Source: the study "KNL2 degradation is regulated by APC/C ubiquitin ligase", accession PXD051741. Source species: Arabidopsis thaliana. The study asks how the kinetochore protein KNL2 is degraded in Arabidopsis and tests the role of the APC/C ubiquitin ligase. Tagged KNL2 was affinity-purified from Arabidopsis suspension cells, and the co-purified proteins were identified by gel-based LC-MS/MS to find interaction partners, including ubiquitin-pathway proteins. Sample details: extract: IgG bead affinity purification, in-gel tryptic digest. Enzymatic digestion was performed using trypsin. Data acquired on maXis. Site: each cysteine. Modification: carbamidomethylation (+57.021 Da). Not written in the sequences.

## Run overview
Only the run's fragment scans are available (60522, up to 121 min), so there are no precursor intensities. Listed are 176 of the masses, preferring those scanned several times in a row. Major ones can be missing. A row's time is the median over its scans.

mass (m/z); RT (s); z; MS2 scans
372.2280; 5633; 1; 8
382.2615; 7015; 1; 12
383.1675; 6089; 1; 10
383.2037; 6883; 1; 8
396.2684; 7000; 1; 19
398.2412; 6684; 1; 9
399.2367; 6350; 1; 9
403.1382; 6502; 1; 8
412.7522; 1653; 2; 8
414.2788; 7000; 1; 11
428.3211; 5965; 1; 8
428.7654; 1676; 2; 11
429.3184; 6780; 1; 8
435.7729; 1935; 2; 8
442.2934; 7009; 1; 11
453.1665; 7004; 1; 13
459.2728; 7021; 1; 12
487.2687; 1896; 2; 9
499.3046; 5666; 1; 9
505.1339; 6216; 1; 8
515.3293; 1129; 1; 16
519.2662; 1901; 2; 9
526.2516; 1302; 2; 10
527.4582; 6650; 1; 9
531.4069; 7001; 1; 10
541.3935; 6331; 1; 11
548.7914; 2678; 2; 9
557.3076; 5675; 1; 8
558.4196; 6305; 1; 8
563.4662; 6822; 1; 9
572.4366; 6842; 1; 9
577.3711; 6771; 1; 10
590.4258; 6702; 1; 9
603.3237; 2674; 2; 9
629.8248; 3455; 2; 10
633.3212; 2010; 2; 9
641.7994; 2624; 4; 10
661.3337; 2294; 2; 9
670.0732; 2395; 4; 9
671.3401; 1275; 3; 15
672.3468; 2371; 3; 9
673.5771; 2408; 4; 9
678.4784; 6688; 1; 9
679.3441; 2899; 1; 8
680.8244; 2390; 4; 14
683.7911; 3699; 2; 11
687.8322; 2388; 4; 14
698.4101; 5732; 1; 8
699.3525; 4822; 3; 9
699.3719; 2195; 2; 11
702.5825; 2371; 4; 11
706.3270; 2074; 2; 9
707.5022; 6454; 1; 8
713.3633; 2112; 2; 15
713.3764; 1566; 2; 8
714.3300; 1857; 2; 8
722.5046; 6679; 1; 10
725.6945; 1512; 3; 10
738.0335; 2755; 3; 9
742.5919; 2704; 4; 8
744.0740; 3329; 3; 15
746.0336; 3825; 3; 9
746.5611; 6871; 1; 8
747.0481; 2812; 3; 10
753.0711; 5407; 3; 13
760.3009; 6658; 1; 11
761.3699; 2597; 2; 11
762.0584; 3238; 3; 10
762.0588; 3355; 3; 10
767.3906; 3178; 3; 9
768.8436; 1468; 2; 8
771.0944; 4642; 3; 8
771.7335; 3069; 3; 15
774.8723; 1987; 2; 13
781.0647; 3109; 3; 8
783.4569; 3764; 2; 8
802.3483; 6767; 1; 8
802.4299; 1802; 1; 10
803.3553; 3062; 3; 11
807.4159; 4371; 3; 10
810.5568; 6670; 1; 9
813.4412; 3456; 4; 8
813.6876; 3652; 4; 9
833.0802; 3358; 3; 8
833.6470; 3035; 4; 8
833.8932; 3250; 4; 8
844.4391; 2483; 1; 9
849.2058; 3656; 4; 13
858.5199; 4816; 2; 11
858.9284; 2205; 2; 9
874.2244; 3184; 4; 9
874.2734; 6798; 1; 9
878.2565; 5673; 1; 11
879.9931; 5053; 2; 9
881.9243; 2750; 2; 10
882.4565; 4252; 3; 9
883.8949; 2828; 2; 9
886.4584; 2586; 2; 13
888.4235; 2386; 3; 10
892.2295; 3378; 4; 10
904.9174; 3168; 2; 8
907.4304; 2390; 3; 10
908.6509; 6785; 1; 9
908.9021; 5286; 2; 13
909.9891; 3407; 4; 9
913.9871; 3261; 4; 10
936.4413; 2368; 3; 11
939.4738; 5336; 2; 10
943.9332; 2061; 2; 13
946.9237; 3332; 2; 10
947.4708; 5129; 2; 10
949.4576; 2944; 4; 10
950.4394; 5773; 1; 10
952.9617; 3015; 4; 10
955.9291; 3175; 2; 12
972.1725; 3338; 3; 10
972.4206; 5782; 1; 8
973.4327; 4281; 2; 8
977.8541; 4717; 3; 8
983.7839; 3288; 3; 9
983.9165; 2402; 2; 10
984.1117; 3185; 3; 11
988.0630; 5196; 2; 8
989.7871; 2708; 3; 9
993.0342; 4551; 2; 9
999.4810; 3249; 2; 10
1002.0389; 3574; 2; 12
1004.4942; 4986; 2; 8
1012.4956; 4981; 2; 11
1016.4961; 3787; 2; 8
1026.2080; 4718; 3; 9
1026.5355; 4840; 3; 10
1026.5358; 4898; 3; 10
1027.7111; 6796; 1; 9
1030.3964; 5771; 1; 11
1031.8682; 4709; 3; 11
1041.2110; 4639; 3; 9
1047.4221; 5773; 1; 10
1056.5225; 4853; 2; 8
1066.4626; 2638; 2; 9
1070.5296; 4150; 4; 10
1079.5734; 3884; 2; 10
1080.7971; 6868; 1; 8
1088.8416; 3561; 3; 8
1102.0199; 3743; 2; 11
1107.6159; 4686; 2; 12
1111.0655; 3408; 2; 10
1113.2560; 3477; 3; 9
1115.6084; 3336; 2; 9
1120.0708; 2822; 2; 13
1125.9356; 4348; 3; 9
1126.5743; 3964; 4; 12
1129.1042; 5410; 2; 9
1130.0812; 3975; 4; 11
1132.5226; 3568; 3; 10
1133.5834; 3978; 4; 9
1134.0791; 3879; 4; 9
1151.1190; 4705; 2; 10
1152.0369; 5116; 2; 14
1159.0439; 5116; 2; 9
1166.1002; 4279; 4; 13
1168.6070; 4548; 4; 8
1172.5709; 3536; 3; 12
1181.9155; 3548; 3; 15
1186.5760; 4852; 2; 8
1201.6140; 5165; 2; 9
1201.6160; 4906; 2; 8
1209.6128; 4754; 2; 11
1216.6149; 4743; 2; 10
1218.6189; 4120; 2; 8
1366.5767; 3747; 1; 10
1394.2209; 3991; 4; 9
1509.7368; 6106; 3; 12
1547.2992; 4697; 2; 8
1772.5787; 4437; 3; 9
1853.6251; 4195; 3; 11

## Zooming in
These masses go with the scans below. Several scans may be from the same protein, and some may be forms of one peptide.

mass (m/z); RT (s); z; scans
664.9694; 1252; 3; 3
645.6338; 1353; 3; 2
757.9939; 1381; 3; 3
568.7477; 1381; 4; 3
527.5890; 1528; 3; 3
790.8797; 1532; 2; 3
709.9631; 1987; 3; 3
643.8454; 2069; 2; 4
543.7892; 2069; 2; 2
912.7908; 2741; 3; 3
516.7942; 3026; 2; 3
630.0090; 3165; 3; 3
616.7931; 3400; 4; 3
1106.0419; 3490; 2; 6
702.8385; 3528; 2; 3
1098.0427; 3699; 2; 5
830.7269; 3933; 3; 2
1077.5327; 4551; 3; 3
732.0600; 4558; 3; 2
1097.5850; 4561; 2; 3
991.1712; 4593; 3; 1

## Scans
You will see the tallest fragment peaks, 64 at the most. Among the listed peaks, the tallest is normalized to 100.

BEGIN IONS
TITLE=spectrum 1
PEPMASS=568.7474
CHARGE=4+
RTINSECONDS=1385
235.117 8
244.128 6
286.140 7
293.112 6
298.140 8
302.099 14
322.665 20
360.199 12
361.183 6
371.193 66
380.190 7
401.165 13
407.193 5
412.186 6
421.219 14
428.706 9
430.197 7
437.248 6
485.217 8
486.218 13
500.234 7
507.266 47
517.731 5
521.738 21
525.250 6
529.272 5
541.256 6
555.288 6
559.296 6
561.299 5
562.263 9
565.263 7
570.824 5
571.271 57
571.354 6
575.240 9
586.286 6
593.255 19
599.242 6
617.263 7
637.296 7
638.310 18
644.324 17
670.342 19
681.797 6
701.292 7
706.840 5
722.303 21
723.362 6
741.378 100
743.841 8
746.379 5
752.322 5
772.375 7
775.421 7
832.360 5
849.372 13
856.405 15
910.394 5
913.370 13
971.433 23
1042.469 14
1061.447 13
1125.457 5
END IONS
Peptide call: KDGEYEPAEKPDPDTDYM(+15.99)R
Estimated probability: 90%
Also possible: none close
From: Phospholipase D alpha 1 (PLDALPHA1, Q38882)
Interpreted peaks: b2+ 244.128, b4-H2O+ 412.186, y3-CH4SO+ 421.219, b4+ 430.197, y3+ 485.217, b13+++ 486.218, b10-H2O++ 565.263, b5-H2O+ 575.240, b5+ 593.255, y5-CH4SO+ 637.296, y5+ 701.292, b6+ 722.303, y6-CH4SO+ 752.322, y7-CH4SO+ 849.372, y7+ 913.370, y9-CH4SO+ 1061.447, y9+ 1125.457

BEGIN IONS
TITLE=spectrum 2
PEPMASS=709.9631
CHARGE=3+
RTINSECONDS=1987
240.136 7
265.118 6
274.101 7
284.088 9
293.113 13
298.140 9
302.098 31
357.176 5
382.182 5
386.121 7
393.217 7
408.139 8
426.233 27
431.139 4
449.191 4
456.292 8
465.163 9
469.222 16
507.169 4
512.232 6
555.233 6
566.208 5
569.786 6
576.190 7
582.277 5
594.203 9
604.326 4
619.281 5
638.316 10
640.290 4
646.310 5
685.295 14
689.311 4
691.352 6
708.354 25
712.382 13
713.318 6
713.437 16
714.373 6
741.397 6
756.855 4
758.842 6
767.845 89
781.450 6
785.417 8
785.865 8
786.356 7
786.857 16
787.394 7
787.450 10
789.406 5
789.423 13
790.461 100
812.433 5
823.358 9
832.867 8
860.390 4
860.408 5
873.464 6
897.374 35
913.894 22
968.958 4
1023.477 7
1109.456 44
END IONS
Peptide call: DGEYEPAEKPDPDTDYMR
Estimated probability: 90%
Also possible: none close
From: Phospholipase D alpha 1 (PLDALPHA1, Q38882)
Interpreted peaks: int. EY-CO 265.118, a3+ 274.101, b3-H2O+ 284.088, int. EY 293.113, int. EPA 298.140, b3+ 302.098, int. PAEK 426.233, y7++ 449.191, b4+ 465.163, y3+ 469.222, y9++ 555.233, a5+ 566.208, b5-H2O+ 576.190, b5+ 594.203, y10++ 619.281, int. PAEKPD 638.316, y5+ 685.295, y13-H2O++ 758.842, y13++ 767.845, y14-H2O++ 823.358, y7+ 897.374, y15++ 913.894, y9+ 1109.456

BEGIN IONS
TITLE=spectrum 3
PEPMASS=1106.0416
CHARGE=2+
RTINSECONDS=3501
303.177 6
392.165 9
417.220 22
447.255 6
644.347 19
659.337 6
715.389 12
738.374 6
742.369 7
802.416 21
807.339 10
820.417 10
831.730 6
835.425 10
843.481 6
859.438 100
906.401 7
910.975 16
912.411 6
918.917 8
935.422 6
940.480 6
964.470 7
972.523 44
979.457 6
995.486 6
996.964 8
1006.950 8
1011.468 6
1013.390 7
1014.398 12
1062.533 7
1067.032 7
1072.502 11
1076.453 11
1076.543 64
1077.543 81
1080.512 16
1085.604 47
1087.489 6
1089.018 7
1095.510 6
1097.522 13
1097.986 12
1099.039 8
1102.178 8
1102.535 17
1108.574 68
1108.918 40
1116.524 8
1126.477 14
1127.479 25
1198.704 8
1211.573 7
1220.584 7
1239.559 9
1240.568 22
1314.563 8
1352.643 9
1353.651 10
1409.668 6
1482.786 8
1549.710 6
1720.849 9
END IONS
Peptide call: MM(+15.99)IVDDEYIIIGSANINQR
Estimated probability: 70%
Also possible: M(+15.99)MIVDDEYIIIGSANINQR (25%)
From: Phospholipase D alpha 1 (PLDALPHA1, Q38882) (or a close relative)
Interpreted peaks, assuming the first: y2+ 303.177, b3+ 392.165, y3+ 417.220, y5+ 644.347, y6+ 715.389, y7+ 802.416, y8+ 859.438, y9+ 972.523, b8+ 1013.390, y10+ 1085.604, precursor-NH3++ 1097.522, b9+ 1126.477, a10+ 1211.573, b10+ 1239.559, b11+ 1352.643, b11+ isotope 1353.651, b12+ 1409.668, y15+ 1720.849

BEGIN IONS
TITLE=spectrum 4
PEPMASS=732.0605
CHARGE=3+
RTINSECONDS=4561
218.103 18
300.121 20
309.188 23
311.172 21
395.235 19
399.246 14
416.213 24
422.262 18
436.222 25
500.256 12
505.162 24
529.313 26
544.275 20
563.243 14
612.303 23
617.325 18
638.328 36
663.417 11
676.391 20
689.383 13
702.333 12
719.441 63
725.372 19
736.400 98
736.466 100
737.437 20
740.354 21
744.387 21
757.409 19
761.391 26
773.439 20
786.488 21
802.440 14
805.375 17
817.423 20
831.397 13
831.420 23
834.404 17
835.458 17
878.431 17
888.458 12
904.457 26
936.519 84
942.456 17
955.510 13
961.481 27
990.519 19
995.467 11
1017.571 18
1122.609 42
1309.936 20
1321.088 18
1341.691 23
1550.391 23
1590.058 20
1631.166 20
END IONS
Peptide call: GASISSSLQQISVTVVTDFVR
Estimated probability: 90%
Also possible: none close
From: Exocyst complex component SEC10a (SEC10a, X5JA13)
Interpreted peaks: b4-H2O+ 311.172, b5+ 416.213, y6+ 736.400, b9+ 831.420, y7+ 835.458, y8+ 936.519, b10-NH3+ 942.456, y9-H2O+ 1017.571, y10+ 1122.609, b14-H2O+ 1341.691

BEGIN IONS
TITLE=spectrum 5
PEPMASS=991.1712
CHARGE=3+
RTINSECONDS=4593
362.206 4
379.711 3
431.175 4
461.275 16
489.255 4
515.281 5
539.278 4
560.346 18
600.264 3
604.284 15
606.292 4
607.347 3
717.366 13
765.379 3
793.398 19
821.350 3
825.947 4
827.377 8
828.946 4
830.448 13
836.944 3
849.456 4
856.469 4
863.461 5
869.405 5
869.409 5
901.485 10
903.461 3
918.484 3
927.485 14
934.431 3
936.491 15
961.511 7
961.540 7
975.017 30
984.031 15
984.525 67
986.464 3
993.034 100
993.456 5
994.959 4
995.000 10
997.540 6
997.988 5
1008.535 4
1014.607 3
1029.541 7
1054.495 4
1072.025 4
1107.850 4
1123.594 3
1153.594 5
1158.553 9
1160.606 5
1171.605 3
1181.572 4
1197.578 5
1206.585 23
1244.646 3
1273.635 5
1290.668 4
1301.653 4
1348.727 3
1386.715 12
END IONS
Peptide call: VYVVVPM(+15.99)WPEGLPESGSVQAILDWQR
Estimated probability: 90%
Also possible: none close
From: Phospholipase D alpha 1 (PLDALPHA1, Q38882)
Interpreted peaks: b3+ 362.206, int. PM(+15.99)W 431.175, b4+ 461.275, y3+ 489.255, y8++ 515.281, b5+ 560.346, y4+ 604.284, y5+ 717.366, y14++ 793.398, y6+ 830.448, y7+ 901.485, y8+ 1029.541, y21-H2O++ 1197.578, y21++ 1206.585, b11+ 1273.635, b12+ 1386.715

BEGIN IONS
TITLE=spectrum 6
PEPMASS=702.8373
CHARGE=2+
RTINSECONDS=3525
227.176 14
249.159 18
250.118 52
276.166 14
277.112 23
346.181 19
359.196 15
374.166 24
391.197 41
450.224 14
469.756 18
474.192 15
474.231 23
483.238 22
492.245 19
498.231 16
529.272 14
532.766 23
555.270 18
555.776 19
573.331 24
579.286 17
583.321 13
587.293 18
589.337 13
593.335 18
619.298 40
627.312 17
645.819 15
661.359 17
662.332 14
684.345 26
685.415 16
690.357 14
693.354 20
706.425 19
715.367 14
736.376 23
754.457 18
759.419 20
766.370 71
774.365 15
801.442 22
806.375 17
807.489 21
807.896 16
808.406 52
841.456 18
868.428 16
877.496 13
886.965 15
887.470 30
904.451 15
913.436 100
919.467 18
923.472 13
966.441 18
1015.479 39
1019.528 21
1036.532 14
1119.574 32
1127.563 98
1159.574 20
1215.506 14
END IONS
Peptide call: NYLTFFCLGNR
Estimated probability: 99%
Also possible: none close
From: Phospholipase D alpha 1 (PLDALPHA1, Q38882)
Interpreted peaks: a2+ 250.118, y3+ 346.181, b3-NH3+ 374.166, b3+ 391.197, b4-H2O+ 474.231, b4+ 492.245, y9-NH3++ 555.776, y5+ 619.298, y10++ 645.819, y6+ 766.370, y7+ 913.436, y9+ 1127.563

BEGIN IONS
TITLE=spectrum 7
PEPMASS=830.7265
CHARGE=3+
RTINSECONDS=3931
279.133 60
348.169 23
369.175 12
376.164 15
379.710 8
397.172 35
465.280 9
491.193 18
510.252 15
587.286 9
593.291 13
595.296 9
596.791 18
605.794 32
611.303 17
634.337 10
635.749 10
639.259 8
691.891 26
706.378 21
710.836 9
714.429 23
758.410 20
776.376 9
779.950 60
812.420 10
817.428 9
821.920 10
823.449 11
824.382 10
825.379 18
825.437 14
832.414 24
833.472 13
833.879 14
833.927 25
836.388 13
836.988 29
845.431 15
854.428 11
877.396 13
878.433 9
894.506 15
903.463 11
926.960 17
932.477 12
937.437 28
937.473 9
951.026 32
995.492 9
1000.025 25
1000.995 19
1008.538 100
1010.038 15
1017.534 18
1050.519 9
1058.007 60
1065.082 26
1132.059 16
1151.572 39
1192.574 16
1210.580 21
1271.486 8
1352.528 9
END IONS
Peptide call: (+26.02)-YWDFYSSESLEHDLPGHLLR
Estimated probability: 30%
Also possible: none close
From: Phospholipase D alpha 1 (PLDALPHA1, Q38882), if the peptide is right
Interpreted peaks: a2+ 348.169, b2+ 376.164, b3+ 491.193, y15++ 845.431, y16++ 926.960, y18++ 1058.007

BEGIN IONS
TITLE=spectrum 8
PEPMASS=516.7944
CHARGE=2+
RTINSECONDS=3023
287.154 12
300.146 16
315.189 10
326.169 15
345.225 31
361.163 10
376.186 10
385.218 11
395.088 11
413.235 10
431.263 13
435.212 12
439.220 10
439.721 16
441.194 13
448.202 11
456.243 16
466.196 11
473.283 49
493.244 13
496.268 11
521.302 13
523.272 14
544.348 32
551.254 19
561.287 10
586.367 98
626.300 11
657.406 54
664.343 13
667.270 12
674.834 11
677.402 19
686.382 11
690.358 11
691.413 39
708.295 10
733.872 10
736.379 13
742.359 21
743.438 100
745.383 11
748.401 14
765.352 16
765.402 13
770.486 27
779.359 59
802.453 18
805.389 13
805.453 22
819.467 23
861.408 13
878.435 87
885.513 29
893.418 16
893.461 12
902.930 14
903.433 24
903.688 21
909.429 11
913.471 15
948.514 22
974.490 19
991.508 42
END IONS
Peptide call: FDLAIQLGR
Estimated probability: 99%
Also possible: none close
From: Coatomer subunit beta'-3 (At3g15980, Q8L828)
Interpreted peaks: y3+ 345.225, b3+ 376.186, y4+ 473.283, y5+ 586.367, y6+ 657.406, y7+ 770.486, y8+ 885.513

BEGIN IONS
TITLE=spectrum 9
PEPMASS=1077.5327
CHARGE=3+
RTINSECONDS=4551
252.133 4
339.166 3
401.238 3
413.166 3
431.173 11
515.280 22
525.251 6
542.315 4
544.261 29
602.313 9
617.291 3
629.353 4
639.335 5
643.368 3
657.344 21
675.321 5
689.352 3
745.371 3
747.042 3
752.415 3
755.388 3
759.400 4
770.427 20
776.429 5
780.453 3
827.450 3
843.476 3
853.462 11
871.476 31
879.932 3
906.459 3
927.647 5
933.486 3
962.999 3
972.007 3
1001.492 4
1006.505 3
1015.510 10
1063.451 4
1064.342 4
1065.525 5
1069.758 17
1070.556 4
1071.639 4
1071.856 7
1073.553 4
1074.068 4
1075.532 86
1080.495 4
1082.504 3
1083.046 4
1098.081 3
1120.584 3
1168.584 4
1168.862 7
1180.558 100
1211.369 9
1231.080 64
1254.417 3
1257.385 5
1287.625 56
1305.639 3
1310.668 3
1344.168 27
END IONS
Peptide call: DLSDIIITPSPVM(+15.99)FQEDHDVWNVQLFR
Estimated probability: 60%
Also possible: none close
From: Phospholipase D alpha 1 (PLDALPHA1, Q38882), if the peptide is right
Interpreted peaks: b4-H2O+ 413.166, b4+ 431.173, b5+ 544.261, a6+ 629.353, b6-H2O+ 639.335, b6+ 657.344, b7-H2O+ 752.415, b7+ 770.427, a8+ 843.476, b8-H2O+ 853.462, b8+ 871.476, y25+++ 1001.492, precursor-NH3+++ 1071.856, y19++ 1180.558, y20++ 1231.080, y21++ 1287.625, y22++ 1344.168

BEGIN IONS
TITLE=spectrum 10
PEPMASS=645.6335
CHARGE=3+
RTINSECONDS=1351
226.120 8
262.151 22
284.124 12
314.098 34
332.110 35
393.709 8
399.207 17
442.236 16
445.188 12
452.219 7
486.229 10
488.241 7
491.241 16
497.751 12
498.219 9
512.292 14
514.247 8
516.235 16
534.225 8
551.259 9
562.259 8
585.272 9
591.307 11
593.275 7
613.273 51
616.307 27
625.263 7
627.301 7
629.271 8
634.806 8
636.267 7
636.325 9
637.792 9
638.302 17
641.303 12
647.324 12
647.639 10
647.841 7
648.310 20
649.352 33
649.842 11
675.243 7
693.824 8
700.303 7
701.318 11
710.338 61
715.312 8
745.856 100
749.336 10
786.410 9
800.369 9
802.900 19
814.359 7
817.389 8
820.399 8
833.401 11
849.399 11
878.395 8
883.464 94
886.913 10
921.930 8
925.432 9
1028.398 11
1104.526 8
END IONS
Peptide call: DSEIAMGGYQPHHLSHR
Estimated probability: 99%
Also possible: none close
From: Phospholipase D alpha 1 (PLDALPHA1, Q38882)
Interpreted peaks: int. QP 226.120, b3-H2O+ 314.098, b3+ 332.110, y6++ 393.709, y3+ 399.207, y7++ 442.236, b4+ 445.188, y8-NH3++ 497.751, b5-H2O+ 498.219, y4+ 512.292, b5+ 516.235, y10++ 616.307, y5+ 649.352, y12++ 710.338, y13++ 745.856, y6+ 786.410, y7+ 883.464

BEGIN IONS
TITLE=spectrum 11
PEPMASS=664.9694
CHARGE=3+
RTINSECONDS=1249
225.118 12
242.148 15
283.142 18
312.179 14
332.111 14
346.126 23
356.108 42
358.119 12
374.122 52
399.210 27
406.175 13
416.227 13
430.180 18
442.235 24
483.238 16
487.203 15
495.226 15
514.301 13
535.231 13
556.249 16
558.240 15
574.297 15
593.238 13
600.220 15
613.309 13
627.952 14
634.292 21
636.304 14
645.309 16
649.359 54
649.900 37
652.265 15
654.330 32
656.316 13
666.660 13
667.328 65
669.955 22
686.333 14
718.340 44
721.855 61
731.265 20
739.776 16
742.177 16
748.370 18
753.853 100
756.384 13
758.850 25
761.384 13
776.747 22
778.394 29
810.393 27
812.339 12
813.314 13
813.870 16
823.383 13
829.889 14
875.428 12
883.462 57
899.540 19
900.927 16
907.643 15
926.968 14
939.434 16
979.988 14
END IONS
Peptide call: (+42.01)-DSEIAM(+15.99)GGYQPHHLSHR
Estimated probability: 35%
Also possible: none close
From: Phospholipase D alpha 1 (PLDALPHA1, Q38882), if the peptide is right
Interpreted peaks: y2+ 312.179, a3+ 346.126, b3-H2O+ 356.108, b3+ 374.122, y3+ 399.210, y7++ 442.235, b4+ 487.203, b5+ 558.240, y11-NH3++ 636.304, y5+ 649.359, y12-CH4SO++ 686.333, y12++ 718.340, y13-CH4SO++ 721.855, y13++ 753.853, y14-CH4SO++ 778.394, y14++ 810.393, y7+ 883.462

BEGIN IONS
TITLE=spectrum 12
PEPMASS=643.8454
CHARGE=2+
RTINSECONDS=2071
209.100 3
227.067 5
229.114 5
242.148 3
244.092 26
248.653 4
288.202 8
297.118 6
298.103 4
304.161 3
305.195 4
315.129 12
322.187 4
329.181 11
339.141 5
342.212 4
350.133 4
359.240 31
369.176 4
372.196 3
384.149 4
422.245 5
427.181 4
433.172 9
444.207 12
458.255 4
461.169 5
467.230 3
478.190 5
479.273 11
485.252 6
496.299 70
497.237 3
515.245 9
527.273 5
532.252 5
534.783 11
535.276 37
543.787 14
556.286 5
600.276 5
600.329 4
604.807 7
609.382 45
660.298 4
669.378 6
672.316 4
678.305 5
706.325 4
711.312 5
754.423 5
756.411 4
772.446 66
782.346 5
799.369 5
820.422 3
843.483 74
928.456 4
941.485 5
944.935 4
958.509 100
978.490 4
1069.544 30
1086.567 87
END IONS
Peptide call: SIQDAYIHAIR
Estimated probability: 99%
Also possible: none close
From: Phospholipase D alpha 1 (PLDALPHA1, Q38882) (or a close relative)
Interpreted peaks: int. IQ 242.148, int. QD 244.092, y2+ 288.202, y5++ 305.195, int. QDA 315.129, int. IHA 322.187, b3+ 329.181, y3-NH3+ 342.212, int. DAY 350.133, y3+ 359.240, y7++ 422.245, b4-NH3+ 427.181, b4+ 444.207, int. QDAY 478.190, y4-NH3+ 479.273, int. AYIH 485.252, y4+ 496.299, b5-H2O+ 497.237, b5+ 515.245, y9-H2O++ 534.783, y9-NH3++ 535.276, y9++ 543.787, y10++ 600.329, y5+ 609.382, b6-H2O+ 660.298, b6+ 678.305, y6+ 772.446, y7+ 843.483, b8+ 928.456, y8-NH3+ 941.485, y8+ 958.509, y9-NH3+ 1069.544, y9+ 1086.567

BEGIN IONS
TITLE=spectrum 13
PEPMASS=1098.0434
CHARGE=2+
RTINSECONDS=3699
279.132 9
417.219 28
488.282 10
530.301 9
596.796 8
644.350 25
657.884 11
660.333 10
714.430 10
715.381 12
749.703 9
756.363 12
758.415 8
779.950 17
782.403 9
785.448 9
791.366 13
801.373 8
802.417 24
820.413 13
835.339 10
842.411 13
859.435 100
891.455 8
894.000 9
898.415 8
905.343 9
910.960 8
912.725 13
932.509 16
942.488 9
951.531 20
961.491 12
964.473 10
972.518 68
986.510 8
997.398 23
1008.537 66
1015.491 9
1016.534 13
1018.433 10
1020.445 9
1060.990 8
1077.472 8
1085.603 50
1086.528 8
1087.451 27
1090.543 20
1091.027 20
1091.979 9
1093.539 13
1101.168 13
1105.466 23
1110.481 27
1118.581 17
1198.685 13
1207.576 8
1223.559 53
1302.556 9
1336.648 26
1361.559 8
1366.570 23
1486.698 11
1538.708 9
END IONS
Peptide call: MMIVDDEYIIIGSANINQR
Estimated probability: 99%
Also possible: none close
From: Phospholipase D alpha 1 (PLDALPHA1, Q38882) (or a close relative)
Interpreted peaks: y3+ 417.219, y4+ 530.301, y5+ 644.350, y6+ 715.381, y7+ 802.417, y8-NH3+ 842.411, y8+ 859.435, y9+ 972.518, b8+ 997.398, y10+ 1085.603, b9+ 1110.481, y11+ 1198.685, b10+ 1223.559, b11+ 1336.648

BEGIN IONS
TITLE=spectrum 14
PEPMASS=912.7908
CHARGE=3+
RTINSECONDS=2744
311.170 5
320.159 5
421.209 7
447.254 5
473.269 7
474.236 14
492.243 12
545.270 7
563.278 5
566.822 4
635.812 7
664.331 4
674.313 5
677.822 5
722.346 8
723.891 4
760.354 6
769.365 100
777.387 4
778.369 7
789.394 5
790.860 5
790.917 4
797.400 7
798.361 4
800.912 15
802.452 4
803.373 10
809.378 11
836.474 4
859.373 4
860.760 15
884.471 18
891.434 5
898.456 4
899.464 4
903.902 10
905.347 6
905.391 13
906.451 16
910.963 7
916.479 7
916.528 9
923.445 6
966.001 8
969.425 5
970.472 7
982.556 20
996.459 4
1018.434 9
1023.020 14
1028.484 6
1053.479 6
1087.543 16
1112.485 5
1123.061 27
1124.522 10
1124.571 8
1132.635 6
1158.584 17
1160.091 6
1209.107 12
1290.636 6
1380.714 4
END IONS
Peptide call: GVYTAAENYPSHADKPSITLVEAFR
Estimated probability: 90%
Also possible: none close
From: Coatomer subunit beta'-3 (At3g15980, Q8L828)
Interpreted peaks: y5++ 311.170, b3+ 320.159, b4+ 421.209, b5-H2O+ 474.236, b5+ 492.243, b6-H2O+ 545.270, b6+ 563.278, y10++ 566.822, b7-H2O+ 674.313, y13++ 723.891, y23+++ 860.760, y16++ 884.471, y17++ 966.001, b9+ 969.425, y18++ 1023.020, y19++ 1087.543, y20++ 1123.061, y10+ 1132.635, y21++ 1158.584, y22++ 1209.107, y23++ 1290.636

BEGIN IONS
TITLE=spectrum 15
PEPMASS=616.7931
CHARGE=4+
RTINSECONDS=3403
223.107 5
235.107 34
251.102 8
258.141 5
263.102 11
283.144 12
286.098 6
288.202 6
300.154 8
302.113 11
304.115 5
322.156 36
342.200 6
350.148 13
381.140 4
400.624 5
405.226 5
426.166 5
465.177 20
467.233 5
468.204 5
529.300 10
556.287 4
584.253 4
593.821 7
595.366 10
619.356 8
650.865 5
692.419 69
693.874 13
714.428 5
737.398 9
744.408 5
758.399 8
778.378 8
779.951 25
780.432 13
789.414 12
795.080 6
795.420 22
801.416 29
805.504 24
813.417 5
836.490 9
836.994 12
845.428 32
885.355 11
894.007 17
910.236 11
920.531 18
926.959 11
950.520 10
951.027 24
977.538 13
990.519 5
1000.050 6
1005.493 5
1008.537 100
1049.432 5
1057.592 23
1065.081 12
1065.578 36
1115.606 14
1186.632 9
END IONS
Peptide call: YWDFYSSESLEHDLPGHLLR
Estimated probability: 99%
Also possible: none close
From: Phospholipase D alpha 1 (PLDALPHA1, Q38882)
Interpreted peaks: y2+ 288.202, int. SSE 304.115, a2+ 322.156, b2+ 350.148, int. LPGH 405.226, int. DFY 426.166, b3+ 465.177, y9++ 529.300, y10++ 593.821, y5+ 595.366, y6+ 692.419, y12++ 693.874, y13++ 758.399, y7+ 805.504, y15++ 845.428, y8+ 920.531, y16++ 926.959, y9+ 1057.592, y10+ 1186.632

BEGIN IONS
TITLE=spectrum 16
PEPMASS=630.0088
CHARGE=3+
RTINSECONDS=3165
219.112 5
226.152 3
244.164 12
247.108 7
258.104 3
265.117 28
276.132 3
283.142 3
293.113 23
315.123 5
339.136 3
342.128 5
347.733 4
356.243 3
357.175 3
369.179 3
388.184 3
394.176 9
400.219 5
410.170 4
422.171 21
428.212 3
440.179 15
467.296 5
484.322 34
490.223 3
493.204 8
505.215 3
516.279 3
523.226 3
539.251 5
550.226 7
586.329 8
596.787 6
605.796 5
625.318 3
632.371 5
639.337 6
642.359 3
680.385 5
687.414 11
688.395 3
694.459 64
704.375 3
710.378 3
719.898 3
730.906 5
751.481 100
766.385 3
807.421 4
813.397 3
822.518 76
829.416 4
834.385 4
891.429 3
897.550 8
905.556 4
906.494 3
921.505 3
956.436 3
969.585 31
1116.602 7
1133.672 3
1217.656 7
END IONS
Peptide call: AADGITPEDINALHLIPK
Estimated probability: 80%
Also possible: none close
From: Phospholipase D alpha 1 (PLDALPHA1, Q38882), if the peptide is right
Interpreted peaks: y2-H2O+ 226.152, y2+ 244.164, b3+ 258.104, a5+ 400.219, b5+ 428.212, y12++ 680.385, y13++ 730.906, b15++ 766.385, y8+ 905.556, y10+ 1133.672

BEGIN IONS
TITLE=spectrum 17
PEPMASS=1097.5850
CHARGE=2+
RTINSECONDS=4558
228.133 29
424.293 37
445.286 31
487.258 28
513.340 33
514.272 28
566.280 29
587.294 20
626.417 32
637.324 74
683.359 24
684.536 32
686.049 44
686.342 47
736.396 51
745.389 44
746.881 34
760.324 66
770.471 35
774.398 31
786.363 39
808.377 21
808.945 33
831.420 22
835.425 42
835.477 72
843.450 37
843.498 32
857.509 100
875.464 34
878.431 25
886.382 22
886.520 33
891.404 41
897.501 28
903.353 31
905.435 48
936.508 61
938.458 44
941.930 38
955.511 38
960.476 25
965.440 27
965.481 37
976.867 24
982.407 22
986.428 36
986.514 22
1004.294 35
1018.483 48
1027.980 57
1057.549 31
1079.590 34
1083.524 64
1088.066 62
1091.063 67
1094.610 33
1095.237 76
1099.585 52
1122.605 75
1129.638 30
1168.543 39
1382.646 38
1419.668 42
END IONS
Same neutral mass as scan 4, in a different charge state and at about the same time. Shared peaks include that scan's b9+, y6+, y7+, y8+ and y10+.
Peptide call: GASISSSLQQISVTVVTDFVR
Estimated probability: 90%
Also possible: none close
From: Exocyst complex component SEC10a (SEC10a, X5JA13)
Interpreted peaks: y5+ 637.324, y6+ 736.396, b9+ 831.420, y7+ 835.477, y8+ 936.508, y10+ 1122.605

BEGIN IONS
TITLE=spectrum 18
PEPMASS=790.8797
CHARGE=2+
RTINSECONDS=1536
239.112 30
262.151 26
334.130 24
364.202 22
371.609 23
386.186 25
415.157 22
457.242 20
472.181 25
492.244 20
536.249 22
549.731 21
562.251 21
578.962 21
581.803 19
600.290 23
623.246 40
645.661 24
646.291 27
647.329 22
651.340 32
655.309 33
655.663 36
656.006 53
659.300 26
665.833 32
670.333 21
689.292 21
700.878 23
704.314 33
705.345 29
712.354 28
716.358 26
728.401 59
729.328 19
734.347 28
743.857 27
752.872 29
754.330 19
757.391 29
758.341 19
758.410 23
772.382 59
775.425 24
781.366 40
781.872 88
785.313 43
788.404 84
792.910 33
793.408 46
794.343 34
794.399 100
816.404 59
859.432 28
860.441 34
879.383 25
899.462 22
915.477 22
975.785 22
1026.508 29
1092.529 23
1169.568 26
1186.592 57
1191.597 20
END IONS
Peptide call: EQHNNVAHFLESR
Estimated probability: 99%
Also possible: none close
From: Coatomer subunit beta'-3 (At3g15980, Q8L828)
Interpreted peaks: y2+ 262.151, y6-NH3++ 386.186, b5+ 623.246, y5+ 651.340, b6-H2O+ 704.314, precursor-H2O++ 781.872, y6+ 788.404, y7+ 859.432, y10-NH3+ 1169.568, y10+ 1186.592

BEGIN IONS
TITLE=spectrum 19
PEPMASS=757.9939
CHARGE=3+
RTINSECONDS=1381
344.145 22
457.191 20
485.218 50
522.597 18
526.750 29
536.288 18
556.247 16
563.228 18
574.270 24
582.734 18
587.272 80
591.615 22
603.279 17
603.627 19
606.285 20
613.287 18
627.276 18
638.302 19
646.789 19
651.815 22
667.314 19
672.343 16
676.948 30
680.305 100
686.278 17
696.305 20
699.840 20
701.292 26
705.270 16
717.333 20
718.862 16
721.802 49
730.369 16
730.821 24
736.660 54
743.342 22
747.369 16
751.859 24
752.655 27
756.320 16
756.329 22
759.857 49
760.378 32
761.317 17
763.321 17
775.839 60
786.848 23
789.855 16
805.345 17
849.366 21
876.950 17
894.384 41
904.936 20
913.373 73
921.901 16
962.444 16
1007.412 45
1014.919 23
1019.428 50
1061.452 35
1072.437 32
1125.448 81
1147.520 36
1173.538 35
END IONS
Same neutral mass as scan 1, at another charge and at about the same time. The peaks in common include that scan's y3+, y5+, y7+ and y9+.
Peptide call: KDGEYEPAEKPDPDTDYM(+15.99)R
Estimated probability: 99%
Also possible: none close
From: Phospholipase D alpha 1 (PLDALPHA1, Q38882)
Interpreted peaks: y7++ 457.191, y3+ 485.218, y9++ 563.228, b10++ 574.270, y10++ 627.276, y17+++ 676.948, b12++ 680.305, y5+ 701.292, b6-NH3+ 705.270, precursor-CH4SO+++ 736.660, y13++ 775.839, y7-CH4SO+ 849.366, b16++ 894.384, y7+ 913.373, y15++ 921.901, y17++ 1014.919, b9+ 1019.428, y9-CH4SO+ 1061.452, y18++ 1072.437, y9+ 1125.448, b10+ 1147.520

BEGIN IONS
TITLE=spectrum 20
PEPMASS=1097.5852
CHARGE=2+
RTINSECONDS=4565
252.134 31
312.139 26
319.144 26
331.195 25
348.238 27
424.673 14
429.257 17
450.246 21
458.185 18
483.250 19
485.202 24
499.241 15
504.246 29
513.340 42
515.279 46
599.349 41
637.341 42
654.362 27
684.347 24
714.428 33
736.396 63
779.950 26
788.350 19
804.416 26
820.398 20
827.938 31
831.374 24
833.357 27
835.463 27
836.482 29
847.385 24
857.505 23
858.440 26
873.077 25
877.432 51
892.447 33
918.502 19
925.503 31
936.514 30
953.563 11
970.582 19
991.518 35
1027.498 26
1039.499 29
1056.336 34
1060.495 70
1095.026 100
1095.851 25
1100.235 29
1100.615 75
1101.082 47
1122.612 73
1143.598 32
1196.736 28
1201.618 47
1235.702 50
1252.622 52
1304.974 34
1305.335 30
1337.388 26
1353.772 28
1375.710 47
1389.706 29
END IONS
Same precursor as scan 17 and at about the same time. The peaks in common include scan 17's y6+, y7+, y8+ and y10+.
Peptide call: GASISSSLQQISVTVVTDFVR
Estimated probability: 90%
Also possible: none close
From: Exocyst complex component SEC10a (SEC10a, X5JA13)
Interpreted peaks: y5+ 637.341, y6+ 736.396, y7+ 835.463, y8-H2O+ 918.502, y8+ 936.514, y10+ 1122.612, y11+ 1235.702

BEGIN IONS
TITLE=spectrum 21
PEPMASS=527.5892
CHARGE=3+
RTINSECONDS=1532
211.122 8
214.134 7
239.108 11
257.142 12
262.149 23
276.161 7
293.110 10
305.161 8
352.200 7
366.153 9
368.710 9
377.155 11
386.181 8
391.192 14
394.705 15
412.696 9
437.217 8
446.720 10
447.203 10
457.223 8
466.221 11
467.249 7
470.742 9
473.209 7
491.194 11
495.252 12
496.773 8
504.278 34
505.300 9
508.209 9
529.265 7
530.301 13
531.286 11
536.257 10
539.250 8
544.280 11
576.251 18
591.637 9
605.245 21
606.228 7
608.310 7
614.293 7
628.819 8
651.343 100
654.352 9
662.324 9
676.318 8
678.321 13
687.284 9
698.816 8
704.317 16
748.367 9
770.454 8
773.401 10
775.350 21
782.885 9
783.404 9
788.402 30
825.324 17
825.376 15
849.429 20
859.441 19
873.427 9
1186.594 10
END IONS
The same neutral mass as scan 18, at another charge and at about the same time. Recurring here: scan 18's y2+, y5+, y6+, y7+ and y10+.
Peptide call: EQHNNVAHFLESR
Estimated probability: 99%
Also possible: none close
From: Coatomer subunit beta'-3 (At3g15980, Q8L828)
Interpreted peaks: y2+ 262.149, int. HNN 366.153, b3-H2O+ 377.155, y3+ 391.192, y6++ 394.705, b4-H2O+ 491.194, y4+ 504.278, b9++ 539.250, b5-H2O+ 605.245, b5-NH3+ 606.228, y5+ 651.343, y11++ 662.324, b6-H2O+ 704.317, b7-H2O+ 775.350, y6+ 788.402, y7+ 859.441, y10+ 1186.594

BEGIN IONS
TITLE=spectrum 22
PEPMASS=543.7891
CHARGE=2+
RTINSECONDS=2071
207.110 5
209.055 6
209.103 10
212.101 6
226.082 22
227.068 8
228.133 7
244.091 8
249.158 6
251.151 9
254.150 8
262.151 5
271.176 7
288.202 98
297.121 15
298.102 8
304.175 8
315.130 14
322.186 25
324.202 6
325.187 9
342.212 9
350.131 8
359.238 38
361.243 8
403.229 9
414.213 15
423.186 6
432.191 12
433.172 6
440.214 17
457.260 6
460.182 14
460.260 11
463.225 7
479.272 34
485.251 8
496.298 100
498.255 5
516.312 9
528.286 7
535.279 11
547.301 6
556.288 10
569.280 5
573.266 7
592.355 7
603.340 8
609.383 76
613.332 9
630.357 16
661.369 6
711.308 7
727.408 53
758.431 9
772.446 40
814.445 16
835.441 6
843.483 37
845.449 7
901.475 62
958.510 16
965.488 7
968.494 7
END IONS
Compared with scan 12, this peptide measures about 200.11 Da lighter. Shared peaks include that scan's y2+, y3+, y4+, y5+, y6+, y7+ and y8+. Moved by the same mass: scan 12's b4+ to 244.091 (b2+ here), b5+ to 315.130 (b3+ here).
Peptide call: QDAYIHAIR
Estimated probability: 99%
Also possible: none close
From: Phospholipase D alpha 1 (PLDALPHA1, Q38882) (or a close relative)
Interpreted peaks: int. HA 209.103, b2-H2O+ 226.082, b2-NH3+ 227.068, b2+ 244.091, int. IH 251.151, y2-NH3+ 271.176, y2+ 288.202, b3-H2O+ 297.121, b3-NH3+ 298.102, b3+ 315.130, int. IHA 322.186, y3-NH3+ 342.212, y3+ 359.238, int. YIH 414.213, b4-H2O+ 460.182, y4-NH3+ 479.272, int. AYIH 485.251, y4+ 496.298, precursor-NH3++ 535.279, b5-H2O+ 573.266, y5-NH3+ 592.355, y5+ 609.383, b6-NH3+ 711.308, y6+ 772.446, y7+ 843.483, y8+ 958.510

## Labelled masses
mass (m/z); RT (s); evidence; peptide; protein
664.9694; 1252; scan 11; (+42.01)-DSEIAM(+15.99)GGYQPHHLSHR (only a guess); PLDALPHA1, if the peptide is right
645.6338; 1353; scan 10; DSEIAMGGYQPHHLSHR; PLDALPHA1
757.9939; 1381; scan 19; KDGEYEPAEKPDPDTDYM(+15.99)R; PLDALPHA1
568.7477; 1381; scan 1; KDGEYEPAEKPDPDTDYM(+15.99)R; PLDALPHA1
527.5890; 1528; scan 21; EQHNNVAHFLESR; At3g15980
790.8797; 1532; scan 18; EQHNNVAHFLESR; At3g15980
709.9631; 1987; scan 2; DGEYEPAEKPDPDTDYMR; PLDALPHA1
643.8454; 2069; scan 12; SIQDAYIHAIR; PLDALPHA1 (or a close relative)
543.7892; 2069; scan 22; QDAYIHAIR; PLDALPHA1 (or a close relative)
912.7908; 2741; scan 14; GVYTAAENYPSHADKPSITLVEAFR; At3g15980
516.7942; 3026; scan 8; FDLAIQLGR; At3g15980
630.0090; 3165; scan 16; AADGITPEDINALHLIPK (uncertain); PLDALPHA1, if the peptide is right
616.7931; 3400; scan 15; YWDFYSSESLEHDLPGHLLR; PLDALPHA1
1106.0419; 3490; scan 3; MM(+15.99)IVDDEYIIIGSANINQR (site uncertain); PLDALPHA1 (or a close relative)
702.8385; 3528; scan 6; NYLTFFCLGNR; PLDALPHA1
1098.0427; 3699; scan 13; MMIVDDEYIIIGSANINQR; PLDALPHA1 (or a close relative)
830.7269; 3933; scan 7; (+26.02)-YWDFYSSESLEHDLPGHLLR (only a guess); PLDALPHA1, if the peptide is right
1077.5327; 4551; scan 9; DLSDIIITPSPVM(+15.99)FQEDHDVWNVQLFR (uncertain); PLDALPHA1, if the peptide is right
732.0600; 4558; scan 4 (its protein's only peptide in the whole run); GASISSSLQQISVTVVTDFVR; SEC10a (rests on one peptide)
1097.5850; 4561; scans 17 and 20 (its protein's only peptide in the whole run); GASISSSLQQISVTVVTDFVR; SEC10a (rests on one peptide)
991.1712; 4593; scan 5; VYVVVPM(+15.99)WPEGLPESGSVQAILDWQR; PLDALPHA1

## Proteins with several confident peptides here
- Scans 1, 2, 3, 5, 6, 10, 12, 13, 15, 19 and 22: 9 peptides of Phospholipase D alpha 1 (PLDALPHA1, Q38882). These scans cover residues 501-511, 567-592, 617-627, 631-649, 664-682, 689-705 and 750-769 of its 810 residues. 3 of the peptides could also come from a close relative. Scans 7, 9, 11 and 16 may belong here too.
- Scans 8, 14, 18 and 21: 3 peptides of Coatomer subunit beta'-3 (At3g15980, Q8L828). These scans cover residues 617-629, 646-654 and 817-841 of its 909 residues.